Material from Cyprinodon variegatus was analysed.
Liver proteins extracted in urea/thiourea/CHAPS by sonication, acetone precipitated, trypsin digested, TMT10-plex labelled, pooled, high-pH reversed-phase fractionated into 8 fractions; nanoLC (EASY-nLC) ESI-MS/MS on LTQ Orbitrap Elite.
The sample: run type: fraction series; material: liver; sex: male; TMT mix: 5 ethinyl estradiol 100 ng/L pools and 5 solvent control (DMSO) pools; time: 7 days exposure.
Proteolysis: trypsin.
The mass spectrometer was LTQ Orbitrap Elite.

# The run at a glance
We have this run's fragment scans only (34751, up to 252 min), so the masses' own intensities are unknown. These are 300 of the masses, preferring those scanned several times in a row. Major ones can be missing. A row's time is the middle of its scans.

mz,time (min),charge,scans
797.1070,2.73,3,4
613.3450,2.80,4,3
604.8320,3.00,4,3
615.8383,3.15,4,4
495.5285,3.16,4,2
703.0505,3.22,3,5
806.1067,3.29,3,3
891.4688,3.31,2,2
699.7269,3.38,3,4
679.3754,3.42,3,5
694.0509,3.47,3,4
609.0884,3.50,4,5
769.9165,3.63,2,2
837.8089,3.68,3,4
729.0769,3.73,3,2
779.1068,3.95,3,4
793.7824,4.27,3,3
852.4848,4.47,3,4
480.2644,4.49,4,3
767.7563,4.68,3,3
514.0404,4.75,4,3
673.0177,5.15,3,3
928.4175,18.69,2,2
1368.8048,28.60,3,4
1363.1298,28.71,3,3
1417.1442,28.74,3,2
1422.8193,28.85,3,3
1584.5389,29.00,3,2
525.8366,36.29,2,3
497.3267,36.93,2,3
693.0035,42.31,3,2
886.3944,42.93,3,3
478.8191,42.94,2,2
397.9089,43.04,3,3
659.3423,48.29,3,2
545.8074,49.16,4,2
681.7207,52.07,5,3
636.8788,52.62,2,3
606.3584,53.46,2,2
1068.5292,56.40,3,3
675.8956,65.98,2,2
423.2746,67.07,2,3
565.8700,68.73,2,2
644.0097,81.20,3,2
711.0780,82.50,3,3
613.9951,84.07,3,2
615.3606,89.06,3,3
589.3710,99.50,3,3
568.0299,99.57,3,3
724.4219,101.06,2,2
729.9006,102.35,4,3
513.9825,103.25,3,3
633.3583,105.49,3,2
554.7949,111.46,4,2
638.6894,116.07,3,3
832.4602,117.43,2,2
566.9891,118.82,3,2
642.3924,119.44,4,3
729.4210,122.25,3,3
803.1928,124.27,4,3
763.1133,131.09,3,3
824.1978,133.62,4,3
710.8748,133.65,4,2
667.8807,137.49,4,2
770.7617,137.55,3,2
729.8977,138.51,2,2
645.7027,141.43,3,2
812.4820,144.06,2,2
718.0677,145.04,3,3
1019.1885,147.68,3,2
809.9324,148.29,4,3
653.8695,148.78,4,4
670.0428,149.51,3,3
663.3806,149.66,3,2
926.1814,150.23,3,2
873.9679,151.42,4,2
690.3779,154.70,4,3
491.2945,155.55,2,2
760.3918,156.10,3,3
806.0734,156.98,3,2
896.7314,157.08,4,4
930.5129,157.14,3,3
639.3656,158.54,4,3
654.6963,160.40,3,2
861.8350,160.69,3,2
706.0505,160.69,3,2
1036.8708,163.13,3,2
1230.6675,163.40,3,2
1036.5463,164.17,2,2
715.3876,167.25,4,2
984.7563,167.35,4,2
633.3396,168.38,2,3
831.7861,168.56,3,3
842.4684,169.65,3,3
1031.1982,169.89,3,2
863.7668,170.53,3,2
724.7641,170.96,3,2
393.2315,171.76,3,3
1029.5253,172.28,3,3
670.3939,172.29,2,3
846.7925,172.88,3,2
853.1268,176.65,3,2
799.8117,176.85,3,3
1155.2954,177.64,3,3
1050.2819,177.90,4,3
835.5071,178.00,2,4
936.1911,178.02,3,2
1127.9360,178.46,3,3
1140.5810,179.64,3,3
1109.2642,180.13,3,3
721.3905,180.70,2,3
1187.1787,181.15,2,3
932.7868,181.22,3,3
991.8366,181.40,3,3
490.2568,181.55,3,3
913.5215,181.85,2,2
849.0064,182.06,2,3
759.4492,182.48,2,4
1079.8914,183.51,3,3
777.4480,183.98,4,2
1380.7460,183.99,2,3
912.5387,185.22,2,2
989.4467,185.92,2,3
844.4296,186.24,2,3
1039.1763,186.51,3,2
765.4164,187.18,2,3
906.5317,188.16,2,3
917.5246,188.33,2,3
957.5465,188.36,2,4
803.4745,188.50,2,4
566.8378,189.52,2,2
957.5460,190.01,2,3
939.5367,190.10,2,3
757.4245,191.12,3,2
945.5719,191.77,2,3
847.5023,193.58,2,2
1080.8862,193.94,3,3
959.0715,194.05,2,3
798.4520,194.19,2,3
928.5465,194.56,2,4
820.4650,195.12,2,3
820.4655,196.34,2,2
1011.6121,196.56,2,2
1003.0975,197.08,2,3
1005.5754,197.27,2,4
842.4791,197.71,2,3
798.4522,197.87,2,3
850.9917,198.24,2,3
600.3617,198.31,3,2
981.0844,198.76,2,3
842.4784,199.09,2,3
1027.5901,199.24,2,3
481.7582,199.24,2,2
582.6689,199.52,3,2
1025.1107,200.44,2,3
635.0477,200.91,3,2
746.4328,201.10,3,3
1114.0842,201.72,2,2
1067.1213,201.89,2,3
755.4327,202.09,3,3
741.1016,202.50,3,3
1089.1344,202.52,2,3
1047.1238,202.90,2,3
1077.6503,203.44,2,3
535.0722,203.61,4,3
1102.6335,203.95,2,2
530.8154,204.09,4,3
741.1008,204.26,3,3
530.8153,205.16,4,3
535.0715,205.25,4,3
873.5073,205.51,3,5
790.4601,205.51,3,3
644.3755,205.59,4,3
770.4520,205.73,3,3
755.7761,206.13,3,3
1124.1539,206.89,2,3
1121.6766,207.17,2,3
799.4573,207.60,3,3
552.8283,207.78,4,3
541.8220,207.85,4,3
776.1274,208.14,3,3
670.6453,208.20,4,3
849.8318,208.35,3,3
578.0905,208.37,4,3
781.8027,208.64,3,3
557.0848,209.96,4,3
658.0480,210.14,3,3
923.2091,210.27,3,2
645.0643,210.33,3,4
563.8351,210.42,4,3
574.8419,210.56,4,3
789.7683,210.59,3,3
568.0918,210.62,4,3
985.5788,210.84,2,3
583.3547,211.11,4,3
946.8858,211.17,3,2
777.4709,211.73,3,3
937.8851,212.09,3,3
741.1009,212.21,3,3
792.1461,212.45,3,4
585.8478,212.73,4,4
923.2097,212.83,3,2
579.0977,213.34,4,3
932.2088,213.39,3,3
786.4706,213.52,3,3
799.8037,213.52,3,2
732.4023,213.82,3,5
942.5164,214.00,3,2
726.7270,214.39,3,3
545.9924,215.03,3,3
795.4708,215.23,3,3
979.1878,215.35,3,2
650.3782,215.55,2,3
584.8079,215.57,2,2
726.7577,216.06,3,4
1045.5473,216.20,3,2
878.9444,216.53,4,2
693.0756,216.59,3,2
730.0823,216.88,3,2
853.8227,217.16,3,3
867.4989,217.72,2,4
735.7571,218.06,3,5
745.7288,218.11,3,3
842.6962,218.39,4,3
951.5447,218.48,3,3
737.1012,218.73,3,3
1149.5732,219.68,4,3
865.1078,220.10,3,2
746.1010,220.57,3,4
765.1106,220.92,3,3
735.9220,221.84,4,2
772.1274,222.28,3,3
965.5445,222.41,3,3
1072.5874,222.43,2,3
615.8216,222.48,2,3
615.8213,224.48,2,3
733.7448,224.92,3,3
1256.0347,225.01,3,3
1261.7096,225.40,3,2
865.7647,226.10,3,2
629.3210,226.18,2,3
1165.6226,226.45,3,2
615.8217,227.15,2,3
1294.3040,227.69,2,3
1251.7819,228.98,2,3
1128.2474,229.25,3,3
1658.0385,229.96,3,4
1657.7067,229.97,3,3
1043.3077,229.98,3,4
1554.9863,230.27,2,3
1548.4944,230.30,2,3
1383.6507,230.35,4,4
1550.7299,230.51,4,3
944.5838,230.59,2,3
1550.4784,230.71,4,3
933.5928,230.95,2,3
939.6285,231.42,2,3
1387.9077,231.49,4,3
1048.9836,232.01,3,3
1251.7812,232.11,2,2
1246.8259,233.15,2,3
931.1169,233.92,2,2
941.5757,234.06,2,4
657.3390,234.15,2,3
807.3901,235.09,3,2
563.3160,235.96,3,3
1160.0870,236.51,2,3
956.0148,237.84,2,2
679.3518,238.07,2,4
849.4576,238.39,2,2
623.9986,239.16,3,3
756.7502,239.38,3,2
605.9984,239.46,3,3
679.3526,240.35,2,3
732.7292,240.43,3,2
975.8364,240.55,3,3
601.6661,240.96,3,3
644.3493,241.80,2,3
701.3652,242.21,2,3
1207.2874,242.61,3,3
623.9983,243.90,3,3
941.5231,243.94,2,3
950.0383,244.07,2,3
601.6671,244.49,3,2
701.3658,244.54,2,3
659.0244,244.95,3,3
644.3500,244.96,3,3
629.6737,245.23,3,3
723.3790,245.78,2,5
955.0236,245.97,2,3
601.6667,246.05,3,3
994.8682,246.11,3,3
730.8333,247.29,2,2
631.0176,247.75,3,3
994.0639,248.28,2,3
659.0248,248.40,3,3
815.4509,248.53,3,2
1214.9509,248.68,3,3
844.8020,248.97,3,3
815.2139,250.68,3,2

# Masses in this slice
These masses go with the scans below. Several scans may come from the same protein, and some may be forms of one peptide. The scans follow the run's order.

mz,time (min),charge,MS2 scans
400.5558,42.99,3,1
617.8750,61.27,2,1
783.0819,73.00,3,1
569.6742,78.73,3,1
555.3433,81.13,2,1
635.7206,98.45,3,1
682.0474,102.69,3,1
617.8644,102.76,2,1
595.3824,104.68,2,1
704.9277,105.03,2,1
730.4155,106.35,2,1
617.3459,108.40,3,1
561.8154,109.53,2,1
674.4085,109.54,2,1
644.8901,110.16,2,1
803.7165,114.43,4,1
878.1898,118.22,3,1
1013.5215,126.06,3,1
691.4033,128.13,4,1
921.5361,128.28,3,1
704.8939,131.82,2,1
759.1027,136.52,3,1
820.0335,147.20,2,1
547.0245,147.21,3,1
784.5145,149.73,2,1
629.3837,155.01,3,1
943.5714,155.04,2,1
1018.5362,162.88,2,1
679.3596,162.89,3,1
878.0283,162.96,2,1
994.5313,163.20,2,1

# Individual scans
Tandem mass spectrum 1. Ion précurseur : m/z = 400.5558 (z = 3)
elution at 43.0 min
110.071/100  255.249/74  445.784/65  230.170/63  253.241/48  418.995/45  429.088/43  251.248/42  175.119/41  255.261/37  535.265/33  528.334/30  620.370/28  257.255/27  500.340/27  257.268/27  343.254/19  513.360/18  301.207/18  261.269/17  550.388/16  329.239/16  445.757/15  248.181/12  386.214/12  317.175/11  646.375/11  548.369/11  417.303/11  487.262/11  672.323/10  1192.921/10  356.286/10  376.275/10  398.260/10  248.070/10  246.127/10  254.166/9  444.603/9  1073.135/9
Top candidate: [TMT6plex]-LGQHSC[Carbamidomethyl]LR
Confidence in the match: probable, 95%
Competing matches: none
Interpreted peaks: 110.071 [imm(H)]; 175.119 [y1]; 230.170 [intact tag]; 343.254 [b1]; 500.340 [a3]; 528.334 [b3]; 535.265 [y4]; 672.323 [y5]

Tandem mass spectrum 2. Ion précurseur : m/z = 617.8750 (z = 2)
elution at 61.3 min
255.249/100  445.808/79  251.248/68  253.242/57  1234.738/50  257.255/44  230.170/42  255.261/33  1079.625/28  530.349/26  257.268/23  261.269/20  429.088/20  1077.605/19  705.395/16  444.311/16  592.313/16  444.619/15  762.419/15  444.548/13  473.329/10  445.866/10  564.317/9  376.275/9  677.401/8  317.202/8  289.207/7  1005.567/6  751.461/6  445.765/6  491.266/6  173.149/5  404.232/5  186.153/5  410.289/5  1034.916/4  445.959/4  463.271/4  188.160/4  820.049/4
Top candidate: [TMT6plex]-SSSTLGPK[TMT6plex]
Confidence in the match: probable, 90%
Competing matches: none
Interpreted peaks: 230.170 [intact tag]; 289.207 [a1]; 317.202 [b1]; 376.275 [y1]; 404.232 [b2]; 463.271 [a3]; 473.329 [y2]; 491.266 [b3]; 530.349 [y3]; 564.317 [a4]; 592.313 [b4]; 677.401 [a5]; 705.395 [b5]; 762.419 [b6]; 1234.738 [prec]

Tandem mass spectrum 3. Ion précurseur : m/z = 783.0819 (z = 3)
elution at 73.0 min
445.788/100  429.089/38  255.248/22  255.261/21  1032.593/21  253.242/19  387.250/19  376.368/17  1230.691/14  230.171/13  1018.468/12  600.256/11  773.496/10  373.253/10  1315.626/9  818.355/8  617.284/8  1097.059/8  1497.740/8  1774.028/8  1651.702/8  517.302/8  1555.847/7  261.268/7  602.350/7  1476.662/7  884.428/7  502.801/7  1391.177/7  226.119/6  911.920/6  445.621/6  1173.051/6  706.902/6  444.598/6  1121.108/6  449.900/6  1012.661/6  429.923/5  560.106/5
Top candidate: [TMT6plex]-GK[TMT6plex]EVC[Carbamidomethyl]PTVTVSNPQGC[Carbamidomethyl]R
Confidence in the match: probable, 90%
Competing matches: none
Interpreted peaks: 230.171 [intact tag]; 387.250 [b3++]; 600.256 [y5-NH3]; 617.284 [y5]; 706.902 [b9-H2O++]; 773.496 [b3]; 818.355 [y7]; 1018.468 [y9]; 1032.593 [b5]; 1230.691 [b7]; 1315.626 [y12]

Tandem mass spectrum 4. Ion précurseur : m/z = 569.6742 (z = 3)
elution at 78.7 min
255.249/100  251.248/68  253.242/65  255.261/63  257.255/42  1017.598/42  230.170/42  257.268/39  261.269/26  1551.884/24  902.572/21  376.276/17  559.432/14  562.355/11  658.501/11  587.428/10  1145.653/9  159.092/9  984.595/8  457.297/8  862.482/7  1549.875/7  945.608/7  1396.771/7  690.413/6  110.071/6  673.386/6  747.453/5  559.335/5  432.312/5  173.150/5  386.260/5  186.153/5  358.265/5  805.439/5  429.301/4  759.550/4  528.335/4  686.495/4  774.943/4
Top candidate: [TMT6plex]-K[TMT6plex]VTDDQWK[TMT6plex]
Confidence in the match: secure, 99%
Competing matches: none
Interpreted peaks: 159.092 [imm(W)]; 230.170 [intact tag]; 358.265 [y1-H2O]; 376.276 [y1]; 559.432 [a1]; 562.355 [y2]; 587.428 [b1]; 658.501 [a2]; 673.386 [y3-NH3]; 686.495 [b2]; 690.413 [y3]; 759.550 [a3]; 805.439 [y4]; 902.572 [b4]; 1017.598 [b5]; 1145.653 [b6]

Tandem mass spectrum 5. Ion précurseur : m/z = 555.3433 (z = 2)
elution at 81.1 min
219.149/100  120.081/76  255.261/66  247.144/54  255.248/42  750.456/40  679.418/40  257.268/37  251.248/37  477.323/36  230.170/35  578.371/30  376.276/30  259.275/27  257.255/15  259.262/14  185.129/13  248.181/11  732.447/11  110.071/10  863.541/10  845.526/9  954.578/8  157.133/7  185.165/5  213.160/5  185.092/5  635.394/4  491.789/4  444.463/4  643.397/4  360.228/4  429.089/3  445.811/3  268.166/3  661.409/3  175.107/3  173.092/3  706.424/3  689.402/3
Top candidate: FVIATTTK[TMT6plex]
Confidence in the match: secure, 99%
Competing matches: none
Interpreted peaks: 120.081 [imm(F)]; 157.133 [int. IA-CO]; 173.092 [int. AT]; 185.129 [int. IA]; 185.165 [int. VI-CO]; 213.160 [int. VI]; 219.149 [a2]; 230.170 [intact tag]; 247.144 [b2]; 360.228 [b3]; 376.276 [y1]; 477.323 [y2]; 578.371 [y3]; 661.409 [y4-H2O]; 679.418 [y4]; 732.447 [y5-H2O]; 750.456 [y5]; 845.526 [y6-H2O]; 863.541 [y6]

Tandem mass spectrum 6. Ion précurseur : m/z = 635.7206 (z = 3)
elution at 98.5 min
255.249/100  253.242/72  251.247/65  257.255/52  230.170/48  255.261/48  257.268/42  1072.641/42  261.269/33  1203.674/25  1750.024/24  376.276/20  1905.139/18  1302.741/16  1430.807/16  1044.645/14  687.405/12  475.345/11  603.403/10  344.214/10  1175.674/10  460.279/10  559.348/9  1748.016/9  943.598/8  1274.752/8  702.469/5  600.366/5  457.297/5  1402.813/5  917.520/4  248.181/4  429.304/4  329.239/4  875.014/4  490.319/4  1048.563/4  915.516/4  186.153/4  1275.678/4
Top candidate: [TMT6plex]-NLK[TMT6plex]EEMVQVK[TMT6plex]
Confidence in the match: secure, 99%
Competing matches: none
Interpreted peaks: 230.170 [intact tag]; 344.214 [b1]; 376.276 [y1]; 429.304 [a2]; 457.297 [b2]; 475.345 [y2]; 603.403 [y3]; 702.469 [y4]; 943.598 [b4]; 1044.645 [a5]; 1072.641 [b5]; 1203.674 [b6]; 1274.752 [a7]; 1302.741 [b7]; 1402.813 [a8]; 1430.807 [b8]; 1905.139 [prec]

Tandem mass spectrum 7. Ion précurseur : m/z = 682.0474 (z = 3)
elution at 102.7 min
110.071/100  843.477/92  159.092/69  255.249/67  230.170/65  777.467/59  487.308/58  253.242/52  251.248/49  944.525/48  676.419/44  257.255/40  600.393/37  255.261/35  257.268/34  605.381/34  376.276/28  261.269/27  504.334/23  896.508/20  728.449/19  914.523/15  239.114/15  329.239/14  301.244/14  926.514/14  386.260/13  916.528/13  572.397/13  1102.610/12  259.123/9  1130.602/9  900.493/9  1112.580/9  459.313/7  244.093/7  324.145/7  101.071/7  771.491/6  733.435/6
Top candidate: [TMT6plex]-VGTIQDTWHTATQK[TMT6plex]
Confidence in the match: secure, 99%
Competing matches: none
Interpreted peaks: 101.071 [imm(Q)]; 110.071 [imm(H)]; 159.092 [imm(W)]; 230.170 [intact tag]; 239.114 [int. HT]; 244.093 [int. QD]; 301.244 [a1]; 324.145 [int. WH]; 329.239 [b1]; 376.276 [y1]; 386.260 [b2]; 459.313 [a3]; 487.308 [b3]; 504.334 [y2]; 572.397 [a4]; 600.393 [b4]; 605.381 [y3]; 676.419 [y4]; 728.449 [b5]; 777.467 [y5]; 843.477 [b6]; 896.508 [y6-H2O]; 914.523 [y6]; 916.528 [a7]; 926.514 [b7-H2O]; 944.525 [b7]; 1102.610 [a8]; 1130.602 [b8]

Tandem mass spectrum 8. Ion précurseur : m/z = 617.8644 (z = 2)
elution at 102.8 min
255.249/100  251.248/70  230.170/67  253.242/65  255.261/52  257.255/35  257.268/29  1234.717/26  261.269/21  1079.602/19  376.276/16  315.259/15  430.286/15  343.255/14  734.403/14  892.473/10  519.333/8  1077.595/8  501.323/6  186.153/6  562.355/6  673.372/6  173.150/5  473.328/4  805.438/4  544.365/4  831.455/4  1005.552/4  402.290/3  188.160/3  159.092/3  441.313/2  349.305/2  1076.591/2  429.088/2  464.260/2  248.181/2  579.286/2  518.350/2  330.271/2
Top candidate: [TMT6plex]-LSAN[Deamidated]GWK[TMT6plex]
Confidence in the match: probable, 90%
Competing matches: none
Interpreted peaks: 159.092 [imm(W)]; 230.170 [intact tag]; 315.259 [a1]; 343.255 [b1]; 376.276 [y1]; 402.290 [a2]; 430.286 [b2]; 473.328 [a3]; 501.323 [b3]; 562.355 [y2]; 673.372 [b5]; 734.403 [y4]; 805.438 [y5]; 892.473 [y6]; 1234.717 [prec]

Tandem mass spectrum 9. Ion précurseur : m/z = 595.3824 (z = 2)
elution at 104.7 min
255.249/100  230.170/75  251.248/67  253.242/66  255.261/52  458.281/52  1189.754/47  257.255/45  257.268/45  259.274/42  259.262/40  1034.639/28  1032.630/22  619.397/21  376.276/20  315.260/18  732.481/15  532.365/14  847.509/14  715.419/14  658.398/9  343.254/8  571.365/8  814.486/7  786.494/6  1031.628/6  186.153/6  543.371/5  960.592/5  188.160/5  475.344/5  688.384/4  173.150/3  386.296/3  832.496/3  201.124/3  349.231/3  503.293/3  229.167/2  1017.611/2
Top candidate: [TMT6plex]-IDISGVK[TMT6plex]
Confidence in the match: secure, 99%
Competing matches: none
Interpreted peaks: 230.170 [intact tag]; 315.260 [a1]; 343.254 [b1]; 376.276 [y1]; 458.281 [b2]; 475.344 [y2]; 532.365 [y3]; 543.371 [a3]; 571.365 [b3]; 619.397 [y4]; 658.398 [b4]; 715.419 [b5]; 732.481 [y5]; 786.494 [a6]; 814.486 [b6]; 847.509 [y6]; 1189.754 [prec]

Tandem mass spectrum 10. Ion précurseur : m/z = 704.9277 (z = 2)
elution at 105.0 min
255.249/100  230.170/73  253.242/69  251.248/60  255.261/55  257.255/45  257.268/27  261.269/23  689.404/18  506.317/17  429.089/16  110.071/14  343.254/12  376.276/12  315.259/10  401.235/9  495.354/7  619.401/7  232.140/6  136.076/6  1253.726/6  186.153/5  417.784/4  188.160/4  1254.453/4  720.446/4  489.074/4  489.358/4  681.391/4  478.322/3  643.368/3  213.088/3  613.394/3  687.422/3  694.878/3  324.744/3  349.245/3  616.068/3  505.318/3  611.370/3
Top candidate: [TMT6plex]-LYLTPSEK[TMT6plex]
Confidence in the match: favoured, 80%
Competing matches: none
Interpreted peaks: 136.076 [imm(Y)]; 230.170 [intact tag]; 315.259 [a1]; 343.254 [b1]; 376.276 [y1]; 478.322 [a2]; 505.318 [y2]; 506.317 [b2]; 619.401 [b3]; 689.404 [y4]; 720.446 [b4]

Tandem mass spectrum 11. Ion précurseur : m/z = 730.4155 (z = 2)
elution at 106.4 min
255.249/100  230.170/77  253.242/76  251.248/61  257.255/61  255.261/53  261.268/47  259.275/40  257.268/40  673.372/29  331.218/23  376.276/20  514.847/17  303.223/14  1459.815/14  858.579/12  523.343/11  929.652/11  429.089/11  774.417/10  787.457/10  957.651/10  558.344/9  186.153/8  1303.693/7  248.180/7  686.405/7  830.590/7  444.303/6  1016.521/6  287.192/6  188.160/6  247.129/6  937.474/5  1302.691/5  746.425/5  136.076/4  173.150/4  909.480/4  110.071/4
Top candidate: [TMT6plex]-TLNDTYFK[TMT6plex]
Confidence in the match: secure, 99%
Competing matches: none
Interpreted peaks: 136.076 [imm(Y)]; 230.170 [intact tag]; 303.223 [a1]; 331.218 [b1]; 376.276 [y1]; 444.303 [b2]; 523.343 [y2]; 558.344 [b3]; 673.372 [b4]; 686.405 [y3]; 746.425 [a5]; 774.417 [b5]; 787.457 [y4]; 909.480 [a6]; 937.474 [b6]; 1016.521 [y6]; 1459.815 [prec]

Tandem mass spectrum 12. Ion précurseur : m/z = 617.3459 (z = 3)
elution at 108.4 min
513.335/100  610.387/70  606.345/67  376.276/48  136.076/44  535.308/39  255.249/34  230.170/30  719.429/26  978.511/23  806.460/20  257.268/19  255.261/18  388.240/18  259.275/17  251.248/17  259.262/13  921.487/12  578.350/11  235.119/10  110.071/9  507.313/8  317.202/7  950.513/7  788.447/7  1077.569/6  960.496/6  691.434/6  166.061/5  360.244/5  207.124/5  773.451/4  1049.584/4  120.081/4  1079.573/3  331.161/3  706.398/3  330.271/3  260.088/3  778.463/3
Top candidate: [TMT6plex]-SAFALSN[Deamidated]GVYPHK[TMT6plex]
Confidence in the match: secure, 99%
Competing matches: none
Interpreted peaks: 110.071 [imm(H)]; 120.081 [imm(F)]; 136.076 [imm(Y)]; 207.124 [int. PH-CO]; 230.170 [intact tag]; 235.119 [int. PH]; 260.088 [int. SN[Deamidated]G]; 317.202 [b1]; 360.244 [a2]; 376.276 [y1]; 388.240 [b2]; 507.313 [a3]; 513.335 [y2]; 535.308 [b3]; 578.350 [a4]; 606.345 [b4]; 610.387 [y3]; 691.434 [a5]; 719.429 [b5]; 773.451 [y4]; 778.463 [a6]; 788.447 [b6-H2O]; 806.460 [b6]; 921.487 [b7]; 950.513 [a8]; 960.496 [b8-H2O]; 978.511 [b8]; 1049.584 [a9]; 1077.569 [b9]

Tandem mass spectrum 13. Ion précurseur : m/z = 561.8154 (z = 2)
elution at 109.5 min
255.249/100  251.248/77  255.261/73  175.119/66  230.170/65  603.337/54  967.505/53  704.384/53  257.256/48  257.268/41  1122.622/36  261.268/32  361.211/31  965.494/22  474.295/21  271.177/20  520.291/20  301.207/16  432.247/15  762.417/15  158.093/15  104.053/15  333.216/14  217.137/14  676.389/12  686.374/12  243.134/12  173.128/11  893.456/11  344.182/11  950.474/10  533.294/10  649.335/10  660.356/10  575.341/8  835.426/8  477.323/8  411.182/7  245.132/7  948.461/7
Top candidate: [TMT6plex]-MLETMIR
Confidence in the match: secure, 99%
Competing matches: none
Interpreted peaks: 104.053 [imm(M)]; 158.093 [y1-NH3]; 175.119 [y1]; 230.170 [intact tag]; 271.177 [y2-NH3]; 333.216 [a1]; 344.182 [int. LET]; 361.211 [b1]; 474.295 [b2]; 520.291 [y4]; 575.341 [a3]; 603.337 [b3]; 649.335 [y5]; 676.389 [a4]; 686.374 [b4-H2O]; 704.384 [b4]; 762.417 [y6]; 835.426 [b5]; 1122.622 [prec]

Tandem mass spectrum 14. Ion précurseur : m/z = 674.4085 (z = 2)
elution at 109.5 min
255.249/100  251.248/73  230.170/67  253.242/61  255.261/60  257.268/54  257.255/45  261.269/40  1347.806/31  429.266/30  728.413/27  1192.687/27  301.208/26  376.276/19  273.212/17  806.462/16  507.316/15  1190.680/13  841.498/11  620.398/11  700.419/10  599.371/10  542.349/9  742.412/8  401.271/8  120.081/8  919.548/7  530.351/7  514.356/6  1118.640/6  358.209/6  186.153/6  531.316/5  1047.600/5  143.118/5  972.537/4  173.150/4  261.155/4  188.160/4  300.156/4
Top candidate: [TMT6plex]-AQLGELMK[TMT6plex]
Confidence in the match: secure, 99%
Competing matches: none
Interpreted peaks: 230.170 [intact tag]; 273.212 [a1]; 300.156 [int. LGE]; 301.208 [b1]; 376.276 [y1]; 401.271 [a2]; 429.266 [b2]; 507.316 [y2]; 514.356 [a3]; 542.349 [b3]; 599.371 [b4]; 620.398 [y3]; 700.419 [a5]; 728.413 [b5]; 806.462 [y5]; 841.498 [b6]; 919.548 [y6]; 972.537 [b7]; 1047.600 [y7]; 1347.806 [prec]

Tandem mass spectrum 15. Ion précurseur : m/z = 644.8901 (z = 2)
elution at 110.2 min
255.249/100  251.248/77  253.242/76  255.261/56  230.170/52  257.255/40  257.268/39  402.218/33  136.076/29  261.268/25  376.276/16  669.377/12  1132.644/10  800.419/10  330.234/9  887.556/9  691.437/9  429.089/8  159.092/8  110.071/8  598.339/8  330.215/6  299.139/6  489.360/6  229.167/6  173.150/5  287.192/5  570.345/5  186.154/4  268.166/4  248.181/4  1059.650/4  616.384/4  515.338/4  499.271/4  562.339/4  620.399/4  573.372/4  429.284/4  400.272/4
Top candidate: [TMT6plex]-GDPVAMLK[TMT6plex]
Confidence in the match: secure, 99%
Competing matches: none
Interpreted peaks: 230.170 [intact tag]; 287.192 [b1]; 376.276 [y1]; 402.218 [b2]; 489.360 [y2]; 499.271 [b3]; 570.345 [a4]; 598.339 [b4]; 620.399 [y3]; 669.377 [b5]; 691.437 [y4]; 800.419 [b6]; 887.556 [y6]

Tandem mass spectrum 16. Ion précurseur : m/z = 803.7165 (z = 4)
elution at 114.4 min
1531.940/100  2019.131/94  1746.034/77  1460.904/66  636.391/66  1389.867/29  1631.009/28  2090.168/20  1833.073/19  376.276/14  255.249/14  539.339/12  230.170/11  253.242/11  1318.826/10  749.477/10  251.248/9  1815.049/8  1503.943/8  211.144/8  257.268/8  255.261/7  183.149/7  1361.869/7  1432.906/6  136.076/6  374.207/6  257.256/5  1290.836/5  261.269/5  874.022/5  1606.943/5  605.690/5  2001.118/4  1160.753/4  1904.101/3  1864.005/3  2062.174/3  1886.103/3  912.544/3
Top candidate: [TMT6plex]-K[TMT6plex]K[TMT6plex]SESAAAAVDSADAPLYLPYK[TMT6plex]
Confidence in the match: secure, 99%
Competing matches: none
Interpreted peaks: 136.076 [imm(Y)]; 183.149 [int. PL-CO]; 211.144 [int. PL]; 230.170 [intact tag]; 374.207 [int. PLY]; 376.276 [y1]; 539.339 [y2]; 636.391 [y3]; 749.477 [y4]; 912.544 [y5]; 1160.753 [b4]; 1290.836 [a6]; 1318.826 [b6]; 1361.869 [a7]; 1389.867 [b7]; 1432.906 [a8]; 1460.904 [b8]; 1503.943 [a9]; 1531.940 [b9]; 1631.009 [b10]; 1746.034 [b11]; 1815.049 [b12-H2O]; 1833.073 [b12]; 1886.103 [b13-H2O]; 1904.101 [b13]; 2001.118 [b14-H2O]; 2019.131 [b14]; 2062.174 [a15]; 2090.168 [b15]

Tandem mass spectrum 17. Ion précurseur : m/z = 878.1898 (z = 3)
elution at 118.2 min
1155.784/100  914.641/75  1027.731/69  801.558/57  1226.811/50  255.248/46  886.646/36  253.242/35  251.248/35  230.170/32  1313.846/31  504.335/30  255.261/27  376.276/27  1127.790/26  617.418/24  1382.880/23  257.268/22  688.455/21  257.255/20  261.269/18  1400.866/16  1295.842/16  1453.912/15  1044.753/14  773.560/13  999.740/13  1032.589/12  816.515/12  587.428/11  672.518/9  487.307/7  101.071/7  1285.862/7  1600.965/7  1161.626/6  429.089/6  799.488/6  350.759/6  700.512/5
Top candidate: [TMT6plex]-K[TMT6plex]LTLLQASSAESEQALQK[TMT6plex]
Confidence in the match: secure, 99%
Competing matches: none
Interpreted peaks: 101.071 [imm(Q)]; 230.170 [intact tag]; 350.759 [b2++]; 376.276 [y1]; 487.307 [y2-NH3]; 504.335 [y2]; 587.428 [b1]; 617.418 [y3]; 672.518 [a2]; 688.455 [y4]; 700.512 [b2]; 773.560 [a3]; 799.488 [y5-NH3]; 801.558 [b3]; 816.515 [y5]; 886.646 [a4]; 914.641 [b4]; 1027.731 [b5]; 1032.589 [y7]; 1127.790 [a6]; 1155.784 [b6]; 1161.626 [y8]; 1226.811 [b7]; 1285.862 [a8]; 1295.842 [b8-H2O]; 1313.846 [b8]; 1382.880 [b9-H2O]; 1453.912 [b10-H2O]; 1600.965 [b11]

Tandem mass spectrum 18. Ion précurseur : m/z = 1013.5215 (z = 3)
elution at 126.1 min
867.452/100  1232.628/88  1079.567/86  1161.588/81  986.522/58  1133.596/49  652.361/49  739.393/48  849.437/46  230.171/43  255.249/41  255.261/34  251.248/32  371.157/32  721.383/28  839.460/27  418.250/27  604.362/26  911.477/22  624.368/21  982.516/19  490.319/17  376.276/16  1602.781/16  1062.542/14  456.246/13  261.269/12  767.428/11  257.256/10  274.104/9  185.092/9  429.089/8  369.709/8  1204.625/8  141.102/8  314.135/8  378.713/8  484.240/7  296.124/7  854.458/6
Top candidate: [TMT6plex]-ATP[Oxidation]HSQFFAPSEGIMLPAGSYNNK[TMT6plex]
Confidence in the match: probable, 95%
Competing matches: none
Interpreted peaks: 185.092 [int. PS]; 230.171 [intact tag]; 274.104 [int. SEG]; 296.124 [int. PSE-H2O]; 314.135 [int. PSE]; 371.157 [int. PSEG]; 376.276 [y1]; 456.246 [y6++]; 484.240 [int. PSEGI]; 490.319 [y2]; 604.362 [y3]; 624.368 [a4]; 652.361 [b4]; 721.383 [b5-H2O]; 739.393 [b5]; 767.428 [y4]; 839.460 [a6]; 849.437 [b6-H2O]; 854.458 [y5]; 867.452 [b6]; 911.477 [y6]; 982.516 [y7]; 1062.542 [y8-NH3]; 1079.567 [y8]; 1133.596 [a8]; 1161.588 [b8]; 1204.625 [a9]; 1232.628 [b9]; 1602.781 [b13]

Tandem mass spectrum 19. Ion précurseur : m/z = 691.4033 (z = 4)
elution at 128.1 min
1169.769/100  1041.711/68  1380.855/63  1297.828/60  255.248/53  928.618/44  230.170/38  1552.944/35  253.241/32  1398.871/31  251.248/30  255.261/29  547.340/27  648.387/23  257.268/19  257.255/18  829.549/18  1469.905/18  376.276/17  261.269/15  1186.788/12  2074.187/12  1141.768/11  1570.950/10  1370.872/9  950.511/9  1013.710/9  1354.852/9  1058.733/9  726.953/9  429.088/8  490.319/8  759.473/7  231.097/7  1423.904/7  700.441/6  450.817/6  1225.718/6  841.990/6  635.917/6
Top candidate: [TMT6plex]-K[TMT6plex]LEVLQQTATEISSQTGNK[TMT6plex]
Confidence in the match: secure, 99%
Competing matches: none
Interpreted peaks: 230.170 [intact tag]; 231.097 [int. TE]; 376.276 [y1]; 490.319 [y2]; 547.340 [y3]; 648.387 [y4]; 726.953 [b9-NH3++]; 829.549 [b3]; 841.990 [b11-NH3++]; 928.618 [b4]; 950.511 [y7]; 1013.710 [a5]; 1041.711 [b5]; 1141.768 [a6]; 1169.769 [b6]; 1297.828 [b7]; 1370.872 [a8]; 1380.855 [b8-H2O]; 1398.871 [b8]; 1469.905 [b9]; 1552.944 [b10-H2O]; 1570.950 [b10]

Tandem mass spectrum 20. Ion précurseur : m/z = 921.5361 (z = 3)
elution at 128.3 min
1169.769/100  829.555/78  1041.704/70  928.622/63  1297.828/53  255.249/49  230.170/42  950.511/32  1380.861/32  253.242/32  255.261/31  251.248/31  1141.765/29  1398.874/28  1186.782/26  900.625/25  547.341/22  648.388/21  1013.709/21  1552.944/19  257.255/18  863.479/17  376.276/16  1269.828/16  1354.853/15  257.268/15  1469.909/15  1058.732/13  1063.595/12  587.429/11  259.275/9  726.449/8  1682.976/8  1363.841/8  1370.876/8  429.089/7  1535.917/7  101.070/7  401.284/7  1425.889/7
Same neutral mass as scan 19, in a different charge state and at about the same time. Shared peaks include scan 19's b6, b7, b8, b9, y1, y3, y4 and y7.
Top candidate: [TMT6plex]-K[TMT6plex]LEVLQQTATEISSQTGNK[TMT6plex]
Confidence in the match: secure, 99%
Competing matches: none
Interpreted peaks: 101.070 [imm(Q)]; 230.170 [intact tag]; 376.276 [y1]; 547.341 [y3]; 587.429 [b1]; 648.388 [y4]; 726.449 [b9-H2O++]; 829.555 [b3]; 863.479 [y6]; 900.625 [a4]; 928.622 [b4]; 950.511 [y7]; 1013.709 [a5]; 1041.704 [b5]; 1063.595 [y8]; 1141.765 [a6]; 1169.769 [b6]; 1269.828 [a7]; 1297.828 [b7]; 1370.876 [a8]; 1380.861 [b8-H2O]; 1398.874 [b8]; 1469.909 [b9]; 1552.944 [b10-H2O]; 1682.976 [b11-NH3]

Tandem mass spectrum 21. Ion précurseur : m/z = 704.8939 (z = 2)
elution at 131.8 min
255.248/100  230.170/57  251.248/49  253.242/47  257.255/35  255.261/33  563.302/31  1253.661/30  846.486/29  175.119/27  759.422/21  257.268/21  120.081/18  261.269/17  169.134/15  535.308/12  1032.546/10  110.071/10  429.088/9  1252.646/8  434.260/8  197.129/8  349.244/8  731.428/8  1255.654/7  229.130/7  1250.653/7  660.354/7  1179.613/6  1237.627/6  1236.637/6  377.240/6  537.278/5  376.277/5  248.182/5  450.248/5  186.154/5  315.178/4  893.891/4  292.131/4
Top candidate: [TMT6plex]-FGEPVLSGFAR
Confidence in the match: secure, 99%
Competing matches: none
Interpreted peaks: 120.081 [imm(F)]; 175.119 [y1]; 229.130 [y2-NH3]; 230.170 [intact tag]; 292.131 [int. SGF]; 349.244 [a1]; 377.240 [b1]; 434.260 [b2]; 450.248 [y4]; 535.308 [a3]; 537.278 [y5]; 563.302 [b3]; 660.354 [b4]; 731.428 [y7-H2O]; 759.422 [b5]; 846.486 [y8]; 1032.546 [y10]

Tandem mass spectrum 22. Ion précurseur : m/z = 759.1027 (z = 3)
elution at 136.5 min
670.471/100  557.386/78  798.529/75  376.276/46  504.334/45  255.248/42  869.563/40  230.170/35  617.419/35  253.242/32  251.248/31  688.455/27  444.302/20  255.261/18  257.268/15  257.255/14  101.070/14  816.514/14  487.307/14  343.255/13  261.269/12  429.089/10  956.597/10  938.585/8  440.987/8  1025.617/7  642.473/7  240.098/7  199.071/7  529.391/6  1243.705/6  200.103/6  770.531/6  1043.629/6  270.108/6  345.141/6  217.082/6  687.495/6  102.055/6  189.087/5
Compared with scan 17, this peptide measures about 357.26 Da lighter. Shared peaks include scan 17's y1, y2, y3, y4 and y5. Moved by the same mass: scan 17's b2 to 343.255 (b1 here), b3 to 444.302 (b2 here), b4 to 557.386 (b3 here), b5 to 670.471 (b4 here), b6 to 798.529 (b5 here).
Top candidate: [TMT6plex]-LTLLQASSAESEQALQK[TMT6plex]
Confidence in the match: secure, 99%
Competing matches: none
Interpreted peaks: 101.070 [imm(Q)]; 102.055 [imm(E)]; 189.087 [int. ES-CO]; 199.071 [int. ES-H2O]; 200.103 [int. QA]; 217.082 [int. ES]; 230.170 [intact tag]; 343.255 [b1]; 345.141 [int. SEQ]; 376.276 [y1]; 444.302 [b2]; 487.307 [y2-NH3]; 504.334 [y2]; 529.391 [a3]; 557.386 [b3]; 617.419 [y3]; 642.473 [a4]; 670.471 [b4]; 688.455 [y4]; 770.531 [a5]; 798.529 [b5]; 816.514 [y5]; 869.563 [b6]; 938.585 [b7-H2O]; 956.597 [b7]; 1025.617 [b8-H2O]; 1043.629 [b8]; 1243.705 [b10]

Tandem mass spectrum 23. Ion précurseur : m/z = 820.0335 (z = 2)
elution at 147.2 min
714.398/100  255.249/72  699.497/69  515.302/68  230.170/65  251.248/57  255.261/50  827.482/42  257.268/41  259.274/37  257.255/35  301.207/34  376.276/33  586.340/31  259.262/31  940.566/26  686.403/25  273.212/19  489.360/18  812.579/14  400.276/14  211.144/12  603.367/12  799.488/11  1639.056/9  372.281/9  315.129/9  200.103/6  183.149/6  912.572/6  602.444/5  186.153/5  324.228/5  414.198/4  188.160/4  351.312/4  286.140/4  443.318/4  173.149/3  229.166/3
Top candidate: [TMT6plex]-AVDAQILPLIK[TMT6plex]
Confidence in the match: secure, 99%
Competing matches: none
Interpreted peaks: 183.149 [int. LP-CO]; 200.103 [int. AQ]; 211.144 [int. LP]; 230.170 [intact tag]; 273.212 [a1]; 286.140 [int. VDA]; 301.207 [b1]; 315.129 [int. DAQ]; 324.228 [int. ILP]; 372.281 [a2]; 376.276 [y1]; 400.276 [b2]; 414.198 [int. VDAQ]; 489.360 [y2]; 515.302 [b3]; 586.340 [b4]; 602.444 [y3]; 686.403 [a5]; 699.497 [y4]; 714.398 [b5]; 799.488 [a6]; 812.579 [y5]; 827.482 [b6]; 912.572 [a7]; 940.566 [b7]; 1639.056 [prec]

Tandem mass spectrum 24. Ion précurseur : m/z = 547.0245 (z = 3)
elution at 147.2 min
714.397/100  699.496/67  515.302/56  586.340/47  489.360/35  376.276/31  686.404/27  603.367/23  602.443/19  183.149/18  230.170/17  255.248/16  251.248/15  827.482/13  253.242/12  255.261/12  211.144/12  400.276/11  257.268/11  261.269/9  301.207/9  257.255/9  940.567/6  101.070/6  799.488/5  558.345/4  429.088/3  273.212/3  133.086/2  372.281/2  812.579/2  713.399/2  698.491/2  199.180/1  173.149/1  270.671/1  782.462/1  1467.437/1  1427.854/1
Same neutral mass as scan 23, in a different charge state and at about the same time. Recurring here: scan 23's b5, b6, b7, y1, y2, y3, y4 and y5.
Top candidate: [TMT6plex]-AVDAQILPLIK[TMT6plex]
Confidence in the match: secure, 99%
Competing matches: none
Interpreted peaks: 101.070 [imm(Q)]; 183.149 [int. LP-CO]; 211.144 [int. LP]; 230.170 [intact tag]; 273.212 [a1]; 301.207 [b1]; 372.281 [a2]; 376.276 [y1]; 400.276 [b2]; 489.360 [y2]; 515.302 [b3]; 558.345 [a4]; 586.340 [b4]; 602.443 [y3]; 686.404 [a5]; 699.496 [y4]; 714.397 [b5]; 799.488 [a6]; 812.579 [y5]; 827.482 [b6]; 940.567 [b7]

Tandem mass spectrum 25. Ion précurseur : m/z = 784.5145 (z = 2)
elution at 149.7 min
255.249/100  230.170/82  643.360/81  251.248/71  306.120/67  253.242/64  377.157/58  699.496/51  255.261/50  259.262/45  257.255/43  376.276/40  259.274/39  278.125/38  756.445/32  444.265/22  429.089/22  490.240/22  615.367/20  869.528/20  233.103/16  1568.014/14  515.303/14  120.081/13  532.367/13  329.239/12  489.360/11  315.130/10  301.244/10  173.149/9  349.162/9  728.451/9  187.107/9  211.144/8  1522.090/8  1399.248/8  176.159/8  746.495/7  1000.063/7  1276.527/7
Compared with scan 24, this peptide measures about 71.04 Da lighter. Shared peaks include that scan's y1, y2 and y4. Moved by the same mass: that scan's b2 to 329.239 (b1 here), b3 to 444.265 (b2 here), b4 to 515.303 (b3 here), b5 to 643.360 (b4 here), b6 to 756.445 (b5 here).
Top candidate: [TMT6plex]-VDAQILPLIK[TMT6plex]
Confidence in the match: secure, 99%
Competing matches: none
Interpreted peaks: 230.170 [intact tag]; 301.244 [a1]; 315.130 [int. DAQ]; 329.239 [b1]; 376.276 [y1]; 444.265 [b2]; 489.360 [y2]; 515.303 [b3]; 615.367 [a4]; 643.360 [b4]; 699.496 [y4]; 728.451 [a5]; 756.445 [b5]; 869.528 [b6]; 1568.014 [prec]

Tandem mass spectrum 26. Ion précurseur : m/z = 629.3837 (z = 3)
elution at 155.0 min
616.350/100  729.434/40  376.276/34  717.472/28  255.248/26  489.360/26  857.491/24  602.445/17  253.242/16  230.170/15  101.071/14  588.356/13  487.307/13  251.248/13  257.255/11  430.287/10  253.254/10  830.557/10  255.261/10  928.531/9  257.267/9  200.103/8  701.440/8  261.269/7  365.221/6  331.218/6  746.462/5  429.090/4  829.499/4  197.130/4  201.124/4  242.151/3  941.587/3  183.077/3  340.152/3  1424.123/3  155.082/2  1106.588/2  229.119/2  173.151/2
Top candidate: [TMT6plex]-TVGELQAQLDLLK[TMT6plex]
Confidence in the match: secure, 99%
Competing matches: none
Interpreted peaks: 101.071 [imm(Q)]; 200.103 [int. QA]; 201.124 [int. LD-CO]; 229.119 [int. LD]; 230.170 [intact tag]; 242.151 [int. LQ]; 331.218 [b1]; 376.276 [y1]; 430.287 [b2]; 487.307 [b3]; 489.360 [y2]; 588.356 [a4]; 602.445 [y3]; 616.350 [b4]; 701.440 [a5]; 717.472 [y4]; 729.434 [b5]; 829.499 [a6]; 830.557 [y5]; 857.491 [b6]; 928.531 [b7]; 941.587 [y6-NH3]

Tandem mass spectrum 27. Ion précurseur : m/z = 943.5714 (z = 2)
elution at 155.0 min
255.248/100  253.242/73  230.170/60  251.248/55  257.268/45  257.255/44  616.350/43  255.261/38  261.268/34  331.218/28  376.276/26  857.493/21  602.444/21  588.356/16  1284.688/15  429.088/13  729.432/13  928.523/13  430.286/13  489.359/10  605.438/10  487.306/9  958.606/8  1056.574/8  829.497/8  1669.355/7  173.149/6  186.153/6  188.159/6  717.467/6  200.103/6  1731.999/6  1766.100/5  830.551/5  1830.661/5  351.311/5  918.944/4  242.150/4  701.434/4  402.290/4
Same neutral mass as scan 26, at another charge and at about the same time. The peaks in common include that scan's b5, b6, b7, y1, y2, y3, y4 and y5.
Top candidate: [TMT6plex]-TVGELQAQLDLLK[TMT6plex]
Confidence in the match: secure, 99%
Competing matches: none
Interpreted peaks: 230.170 [intact tag]; 331.218 [b1]; 376.276 [y1]; 402.290 [a2]; 430.286 [b2]; 487.306 [b3]; 489.359 [y2]; 588.356 [a4]; 602.444 [y3]; 616.350 [b4]; 701.434 [a5]; 717.467 [y4]; 729.432 [b5]; 829.497 [a6]; 830.551 [y5]; 857.493 [b6]; 928.523 [b7]; 958.606 [y6]; 1056.574 [b8]; 1284.688 [b10]

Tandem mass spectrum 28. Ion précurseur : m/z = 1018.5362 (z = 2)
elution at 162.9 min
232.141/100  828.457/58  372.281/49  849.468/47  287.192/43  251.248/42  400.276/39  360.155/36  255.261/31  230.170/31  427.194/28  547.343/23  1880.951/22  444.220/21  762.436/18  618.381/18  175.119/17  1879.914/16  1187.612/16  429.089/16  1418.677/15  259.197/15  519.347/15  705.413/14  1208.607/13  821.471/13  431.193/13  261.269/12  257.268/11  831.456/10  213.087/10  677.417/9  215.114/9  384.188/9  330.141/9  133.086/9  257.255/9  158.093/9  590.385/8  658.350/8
Top candidate: [TMT6plex]-GIFASGSPFDAVTLPDGR
Confidence in the match: secure, 99%
Competing matches: none
Interpreted peaks: 158.093 [y1-NH3]; 175.119 [y1]; 213.087 [int. PD]; 215.114 [y2-NH3]; 230.170 [intact tag]; 232.141 [y2]; 259.197 [a1]; 287.192 [b1]; 330.141 [y3-NH3]; 360.155 [int. PFD]; 372.281 [a2]; 400.276 [b2]; 427.194 [y4-NH3]; 431.193 [int. PFDA]; 444.220 [y4]; 519.347 [a3]; 547.343 [b3]; 590.385 [a4]; 618.381 [b4]; 658.350 [y6]; 677.417 [a5]; 705.413 [b5]; 762.436 [b6]; 821.471 [a7]; 828.457 [y8]; 831.456 [b7-H2O]; 849.468 [b7]; 1187.612 [y11]; 1208.607 [b10]

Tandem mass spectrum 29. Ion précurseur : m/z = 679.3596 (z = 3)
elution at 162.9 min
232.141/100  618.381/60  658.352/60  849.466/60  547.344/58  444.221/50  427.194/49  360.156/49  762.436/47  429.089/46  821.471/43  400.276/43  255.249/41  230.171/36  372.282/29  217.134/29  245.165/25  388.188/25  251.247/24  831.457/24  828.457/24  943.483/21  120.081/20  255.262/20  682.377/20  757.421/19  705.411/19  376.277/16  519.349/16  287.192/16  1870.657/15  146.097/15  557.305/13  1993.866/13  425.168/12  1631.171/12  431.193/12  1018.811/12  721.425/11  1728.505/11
Same neutral mass as scan 28, in a different charge state and at about the same time. The peaks in common include that scan's b4, b5, b6, b7, y2, y4, y6 and y8.
Top candidate: [TMT6plex]-GIFASGSPFDAVTLPDGR
Confidence in the match: secure, 99%
Competing matches: none
Interpreted peaks: 120.081 [imm(F)]; 230.171 [intact tag]; 232.141 [y2]; 287.192 [b1]; 360.156 [int. PFD]; 372.282 [a2]; 400.276 [b2]; 427.194 [y4-NH3]; 431.193 [int. PFDA]; 444.221 [y4]; 519.349 [a3]; 547.344 [b3]; 557.305 [y5]; 618.381 [b4]; 658.352 [y6]; 705.411 [b5]; 757.421 [y7]; 762.436 [b6]; 821.471 [a7]; 828.457 [y8]; 831.457 [b7-H2O]; 849.466 [b7]; 943.483 [y9]

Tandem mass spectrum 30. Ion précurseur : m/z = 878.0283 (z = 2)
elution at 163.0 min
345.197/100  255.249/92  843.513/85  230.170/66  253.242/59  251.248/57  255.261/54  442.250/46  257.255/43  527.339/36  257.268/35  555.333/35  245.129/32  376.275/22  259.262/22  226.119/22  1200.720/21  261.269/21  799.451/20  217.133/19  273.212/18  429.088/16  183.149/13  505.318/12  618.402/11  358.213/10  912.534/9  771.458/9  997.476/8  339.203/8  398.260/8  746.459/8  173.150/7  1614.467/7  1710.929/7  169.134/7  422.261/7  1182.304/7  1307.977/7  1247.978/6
Top candidate: [TMT6plex]-DPIPFLPQLEK[TMT6plex]
Confidence in the match: secure, 99%
Competing matches: none
Interpreted peaks: 230.170 [intact tag]; 339.203 [int. LPQ]; 345.197 [b1]; 358.213 [int. IPF]; 376.275 [y1]; 422.261 [y5++]; 442.250 [b2]; 505.318 [y2]; 527.339 [a3]; 555.333 [b3]; 618.402 [y3]; 746.459 [y4]; 771.458 [a5]; 799.451 [b5]; 843.513 [y5]; 912.534 [b6]; 1200.720 [y8]

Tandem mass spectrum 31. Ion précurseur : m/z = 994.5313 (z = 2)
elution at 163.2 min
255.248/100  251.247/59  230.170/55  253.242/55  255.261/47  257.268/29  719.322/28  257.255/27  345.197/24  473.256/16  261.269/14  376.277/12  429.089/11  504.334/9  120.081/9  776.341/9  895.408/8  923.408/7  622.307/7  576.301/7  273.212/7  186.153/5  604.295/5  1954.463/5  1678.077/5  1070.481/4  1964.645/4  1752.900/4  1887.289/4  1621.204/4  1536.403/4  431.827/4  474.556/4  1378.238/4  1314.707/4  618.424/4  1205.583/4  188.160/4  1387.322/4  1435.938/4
Top candidate: [TMT6plex]-DQMN[Deamidated]GFFTSIIQK[TMT6plex]
Confidence in the match: secure, 99%
Competing matches: none
Interpreted peaks: 120.081 [imm(F)]; 230.170 [intact tag]; 345.197 [b1]; 376.277 [y1]; 473.256 [b2]; 504.334 [y2]; 576.301 [a3]; 604.295 [b3]; 719.322 [b4]; 776.341 [b5]; 923.408 [b6]; 1070.481 [b7]

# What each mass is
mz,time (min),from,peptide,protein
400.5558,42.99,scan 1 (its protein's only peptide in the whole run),[TMT6plex]-LGQHSC[Carbamidomethyl]LR,Zinc finger protein 330 (A0A3Q2GAB5) (rests on one peptide)
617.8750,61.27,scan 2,[TMT6plex]-SSSTLGPK[TMT6plex],Thromboxane-A synthase (A0A3Q2CI12)
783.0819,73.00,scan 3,[TMT6plex]-GK[TMT6plex]EVC[Carbamidomethyl]PTVTVSNPQGC[Carbamidomethyl]R,Interferon regulatory factor 6 (A0A3Q2CDD6)
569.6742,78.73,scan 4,[TMT6plex]-K[TMT6plex]VTDDQWK[TMT6plex],"2,4-dienoyl-CoA reductase [(3E)-enoyl-CoA-producing], mitochondrial (A0A3Q2GQQ0)"
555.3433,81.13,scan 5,FVIATTTK[TMT6plex],Large ribosomal subunit protein eL6 (A0A3Q2EC37)
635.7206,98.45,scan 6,[TMT6plex]-NLK[TMT6plex]EEMVQVK[TMT6plex],Ribosome binding protein 1a (A0A3Q2ECP7)
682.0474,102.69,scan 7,[TMT6plex]-VGTIQDTWHTATQK[TMT6plex],Ribosome binding protein 1a (A0A3Q2ECP7)
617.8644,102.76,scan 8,[TMT6plex]-LSAN[Deamidated]GWK[TMT6plex],"2,4-dienoyl-CoA reductase [(3E)-enoyl-CoA-producing], mitochondrial (A0A3Q2GQQ0)"
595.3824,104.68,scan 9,[TMT6plex]-IDISGVK[TMT6plex],Large ribosomal subunit protein eL6 (A0A3Q2EC37)
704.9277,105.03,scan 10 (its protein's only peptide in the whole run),[TMT6plex]-LYLTPSEK[TMT6plex] (uncertain),"Cytoplasmic FMR1-interacting protein (A0A3Q2D2C9), if the peptide is right (rests on one peptide)"
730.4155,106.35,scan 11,[TMT6plex]-TLNDTYFK[TMT6plex],Large ribosomal subunit protein eL6 (A0A3Q2EC37)
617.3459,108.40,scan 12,[TMT6plex]-SAFALSN[Deamidated]GVYPHK[TMT6plex],Large ribosomal subunit protein eL6 (A0A3Q2EC37)
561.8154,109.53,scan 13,[TMT6plex]-MLETMIR,"2,4-dienoyl-CoA reductase [(3E)-enoyl-CoA-producing], mitochondrial (A0A3Q2GQQ0)"
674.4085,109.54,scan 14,[TMT6plex]-AQLGELMK[TMT6plex],Ribosome binding protein 1a (A0A3Q2ECP7)
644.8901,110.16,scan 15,[TMT6plex]-GDPVAMLK[TMT6plex],Ribosome binding protein 1a (A0A3Q2ECP7)
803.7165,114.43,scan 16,[TMT6plex]-K[TMT6plex]K[TMT6plex]SESAAAAVDSADAPLYLPYK[TMT6plex],Ribosome binding protein 1a (A0A3Q2ECP7)
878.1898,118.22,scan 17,[TMT6plex]-K[TMT6plex]LTLLQASSAESEQALQK[TMT6plex],Ribosome binding protein 1a (A0A3Q2ECP7)
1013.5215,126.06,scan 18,[TMT6plex]-ATP[Oxidation]HSQFFAPSEGIMLPAGSYNNK[TMT6plex],"2,4-dienoyl-CoA reductase [(3E)-enoyl-CoA-producing], mitochondrial (A0A3Q2GQQ0)"
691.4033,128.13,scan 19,[TMT6plex]-K[TMT6plex]LEVLQQTATEISSQTGNK[TMT6plex],"2,4-dienoyl-CoA reductase [(3E)-enoyl-CoA-producing], mitochondrial (A0A3Q2GQQ0)"
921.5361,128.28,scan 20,[TMT6plex]-K[TMT6plex]LEVLQQTATEISSQTGNK[TMT6plex],"2,4-dienoyl-CoA reductase [(3E)-enoyl-CoA-producing], mitochondrial (A0A3Q2GQQ0)"
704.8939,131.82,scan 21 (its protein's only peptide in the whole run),[TMT6plex]-FGEPVLSGFAR,Phosphoribosylformylglycinamidine synthase (A0A3Q2CY86) (rests on one peptide)
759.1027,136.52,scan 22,[TMT6plex]-LTLLQASSAESEQALQK[TMT6plex],Ribosome binding protein 1a (A0A3Q2ECP7)
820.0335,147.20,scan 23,[TMT6plex]-AVDAQILPLIK[TMT6plex],Large ribosomal subunit protein eL6 (A0A3Q2EC37)
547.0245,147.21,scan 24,[TMT6plex]-AVDAQILPLIK[TMT6plex],Large ribosomal subunit protein eL6 (A0A3Q2EC37)
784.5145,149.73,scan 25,[TMT6plex]-VDAQILPLIK[TMT6plex],Large ribosomal subunit protein eL6 (A0A3Q2EC37)
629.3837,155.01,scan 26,[TMT6plex]-TVGELQAQLDLLK[TMT6plex],Ribosome binding protein 1a (A0A3Q2ECP7)
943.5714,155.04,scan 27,[TMT6plex]-TVGELQAQLDLLK[TMT6plex],Ribosome binding protein 1a (A0A3Q2ECP7)
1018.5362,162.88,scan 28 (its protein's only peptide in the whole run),[TMT6plex]-GIFASGSPFDAVTLPDGR,Malic enzyme (A0A3Q2C6D4) (rests on one peptide)
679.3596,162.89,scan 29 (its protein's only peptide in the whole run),[TMT6plex]-GIFASGSPFDAVTLPDGR,Malic enzyme (A0A3Q2C6D4) (rests on one peptide)
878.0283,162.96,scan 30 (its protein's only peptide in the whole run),[TMT6plex]-DPIPFLPQLEK[TMT6plex],U1 small nuclear ribonucleoprotein 70 kDa (A0A3Q2CCX6) (rests on one peptide)
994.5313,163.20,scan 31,[TMT6plex]-DQMN[Deamidated]GFFTSIIQK[TMT6plex],Thromboxane-A synthase (A0A3Q2CI12)

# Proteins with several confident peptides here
- Scans 2 and 31: 2 peptides of Thromboxane-A synthase (A0A3Q2CI12). These scans cover residues 253-265 and 530-537 of its 560 residues.
- Scans 4, 8, 13, 18, 19 and 20: 5 peptides of 2,4-dienoyl-CoA reductase [(3E)-enoyl-CoA-producing], mitochondrial (A0A3Q2GQQ0). These scans cover residues 51-74, 106-124, 170-176 and 330-344 of its 349 residues.
- Scans 5, 9, 11, 12, 23, 24 and 25: 6 peptides of Large ribosomal subunit protein eL6 (A0A3Q2EC37). These scans cover residues 164-178, 182-189, 223-233 and 244-256 of its 259 residues.
- Scans 6, 7, 14, 15, 16, 17, 22, 26 and 27: 8 peptides of Ribosome binding protein 1a (A0A3Q2ECP7). These scans cover residues 326-347, 374-395, 561-578, 739-748, 983-990 and 1038-1050 of its 1127 residues.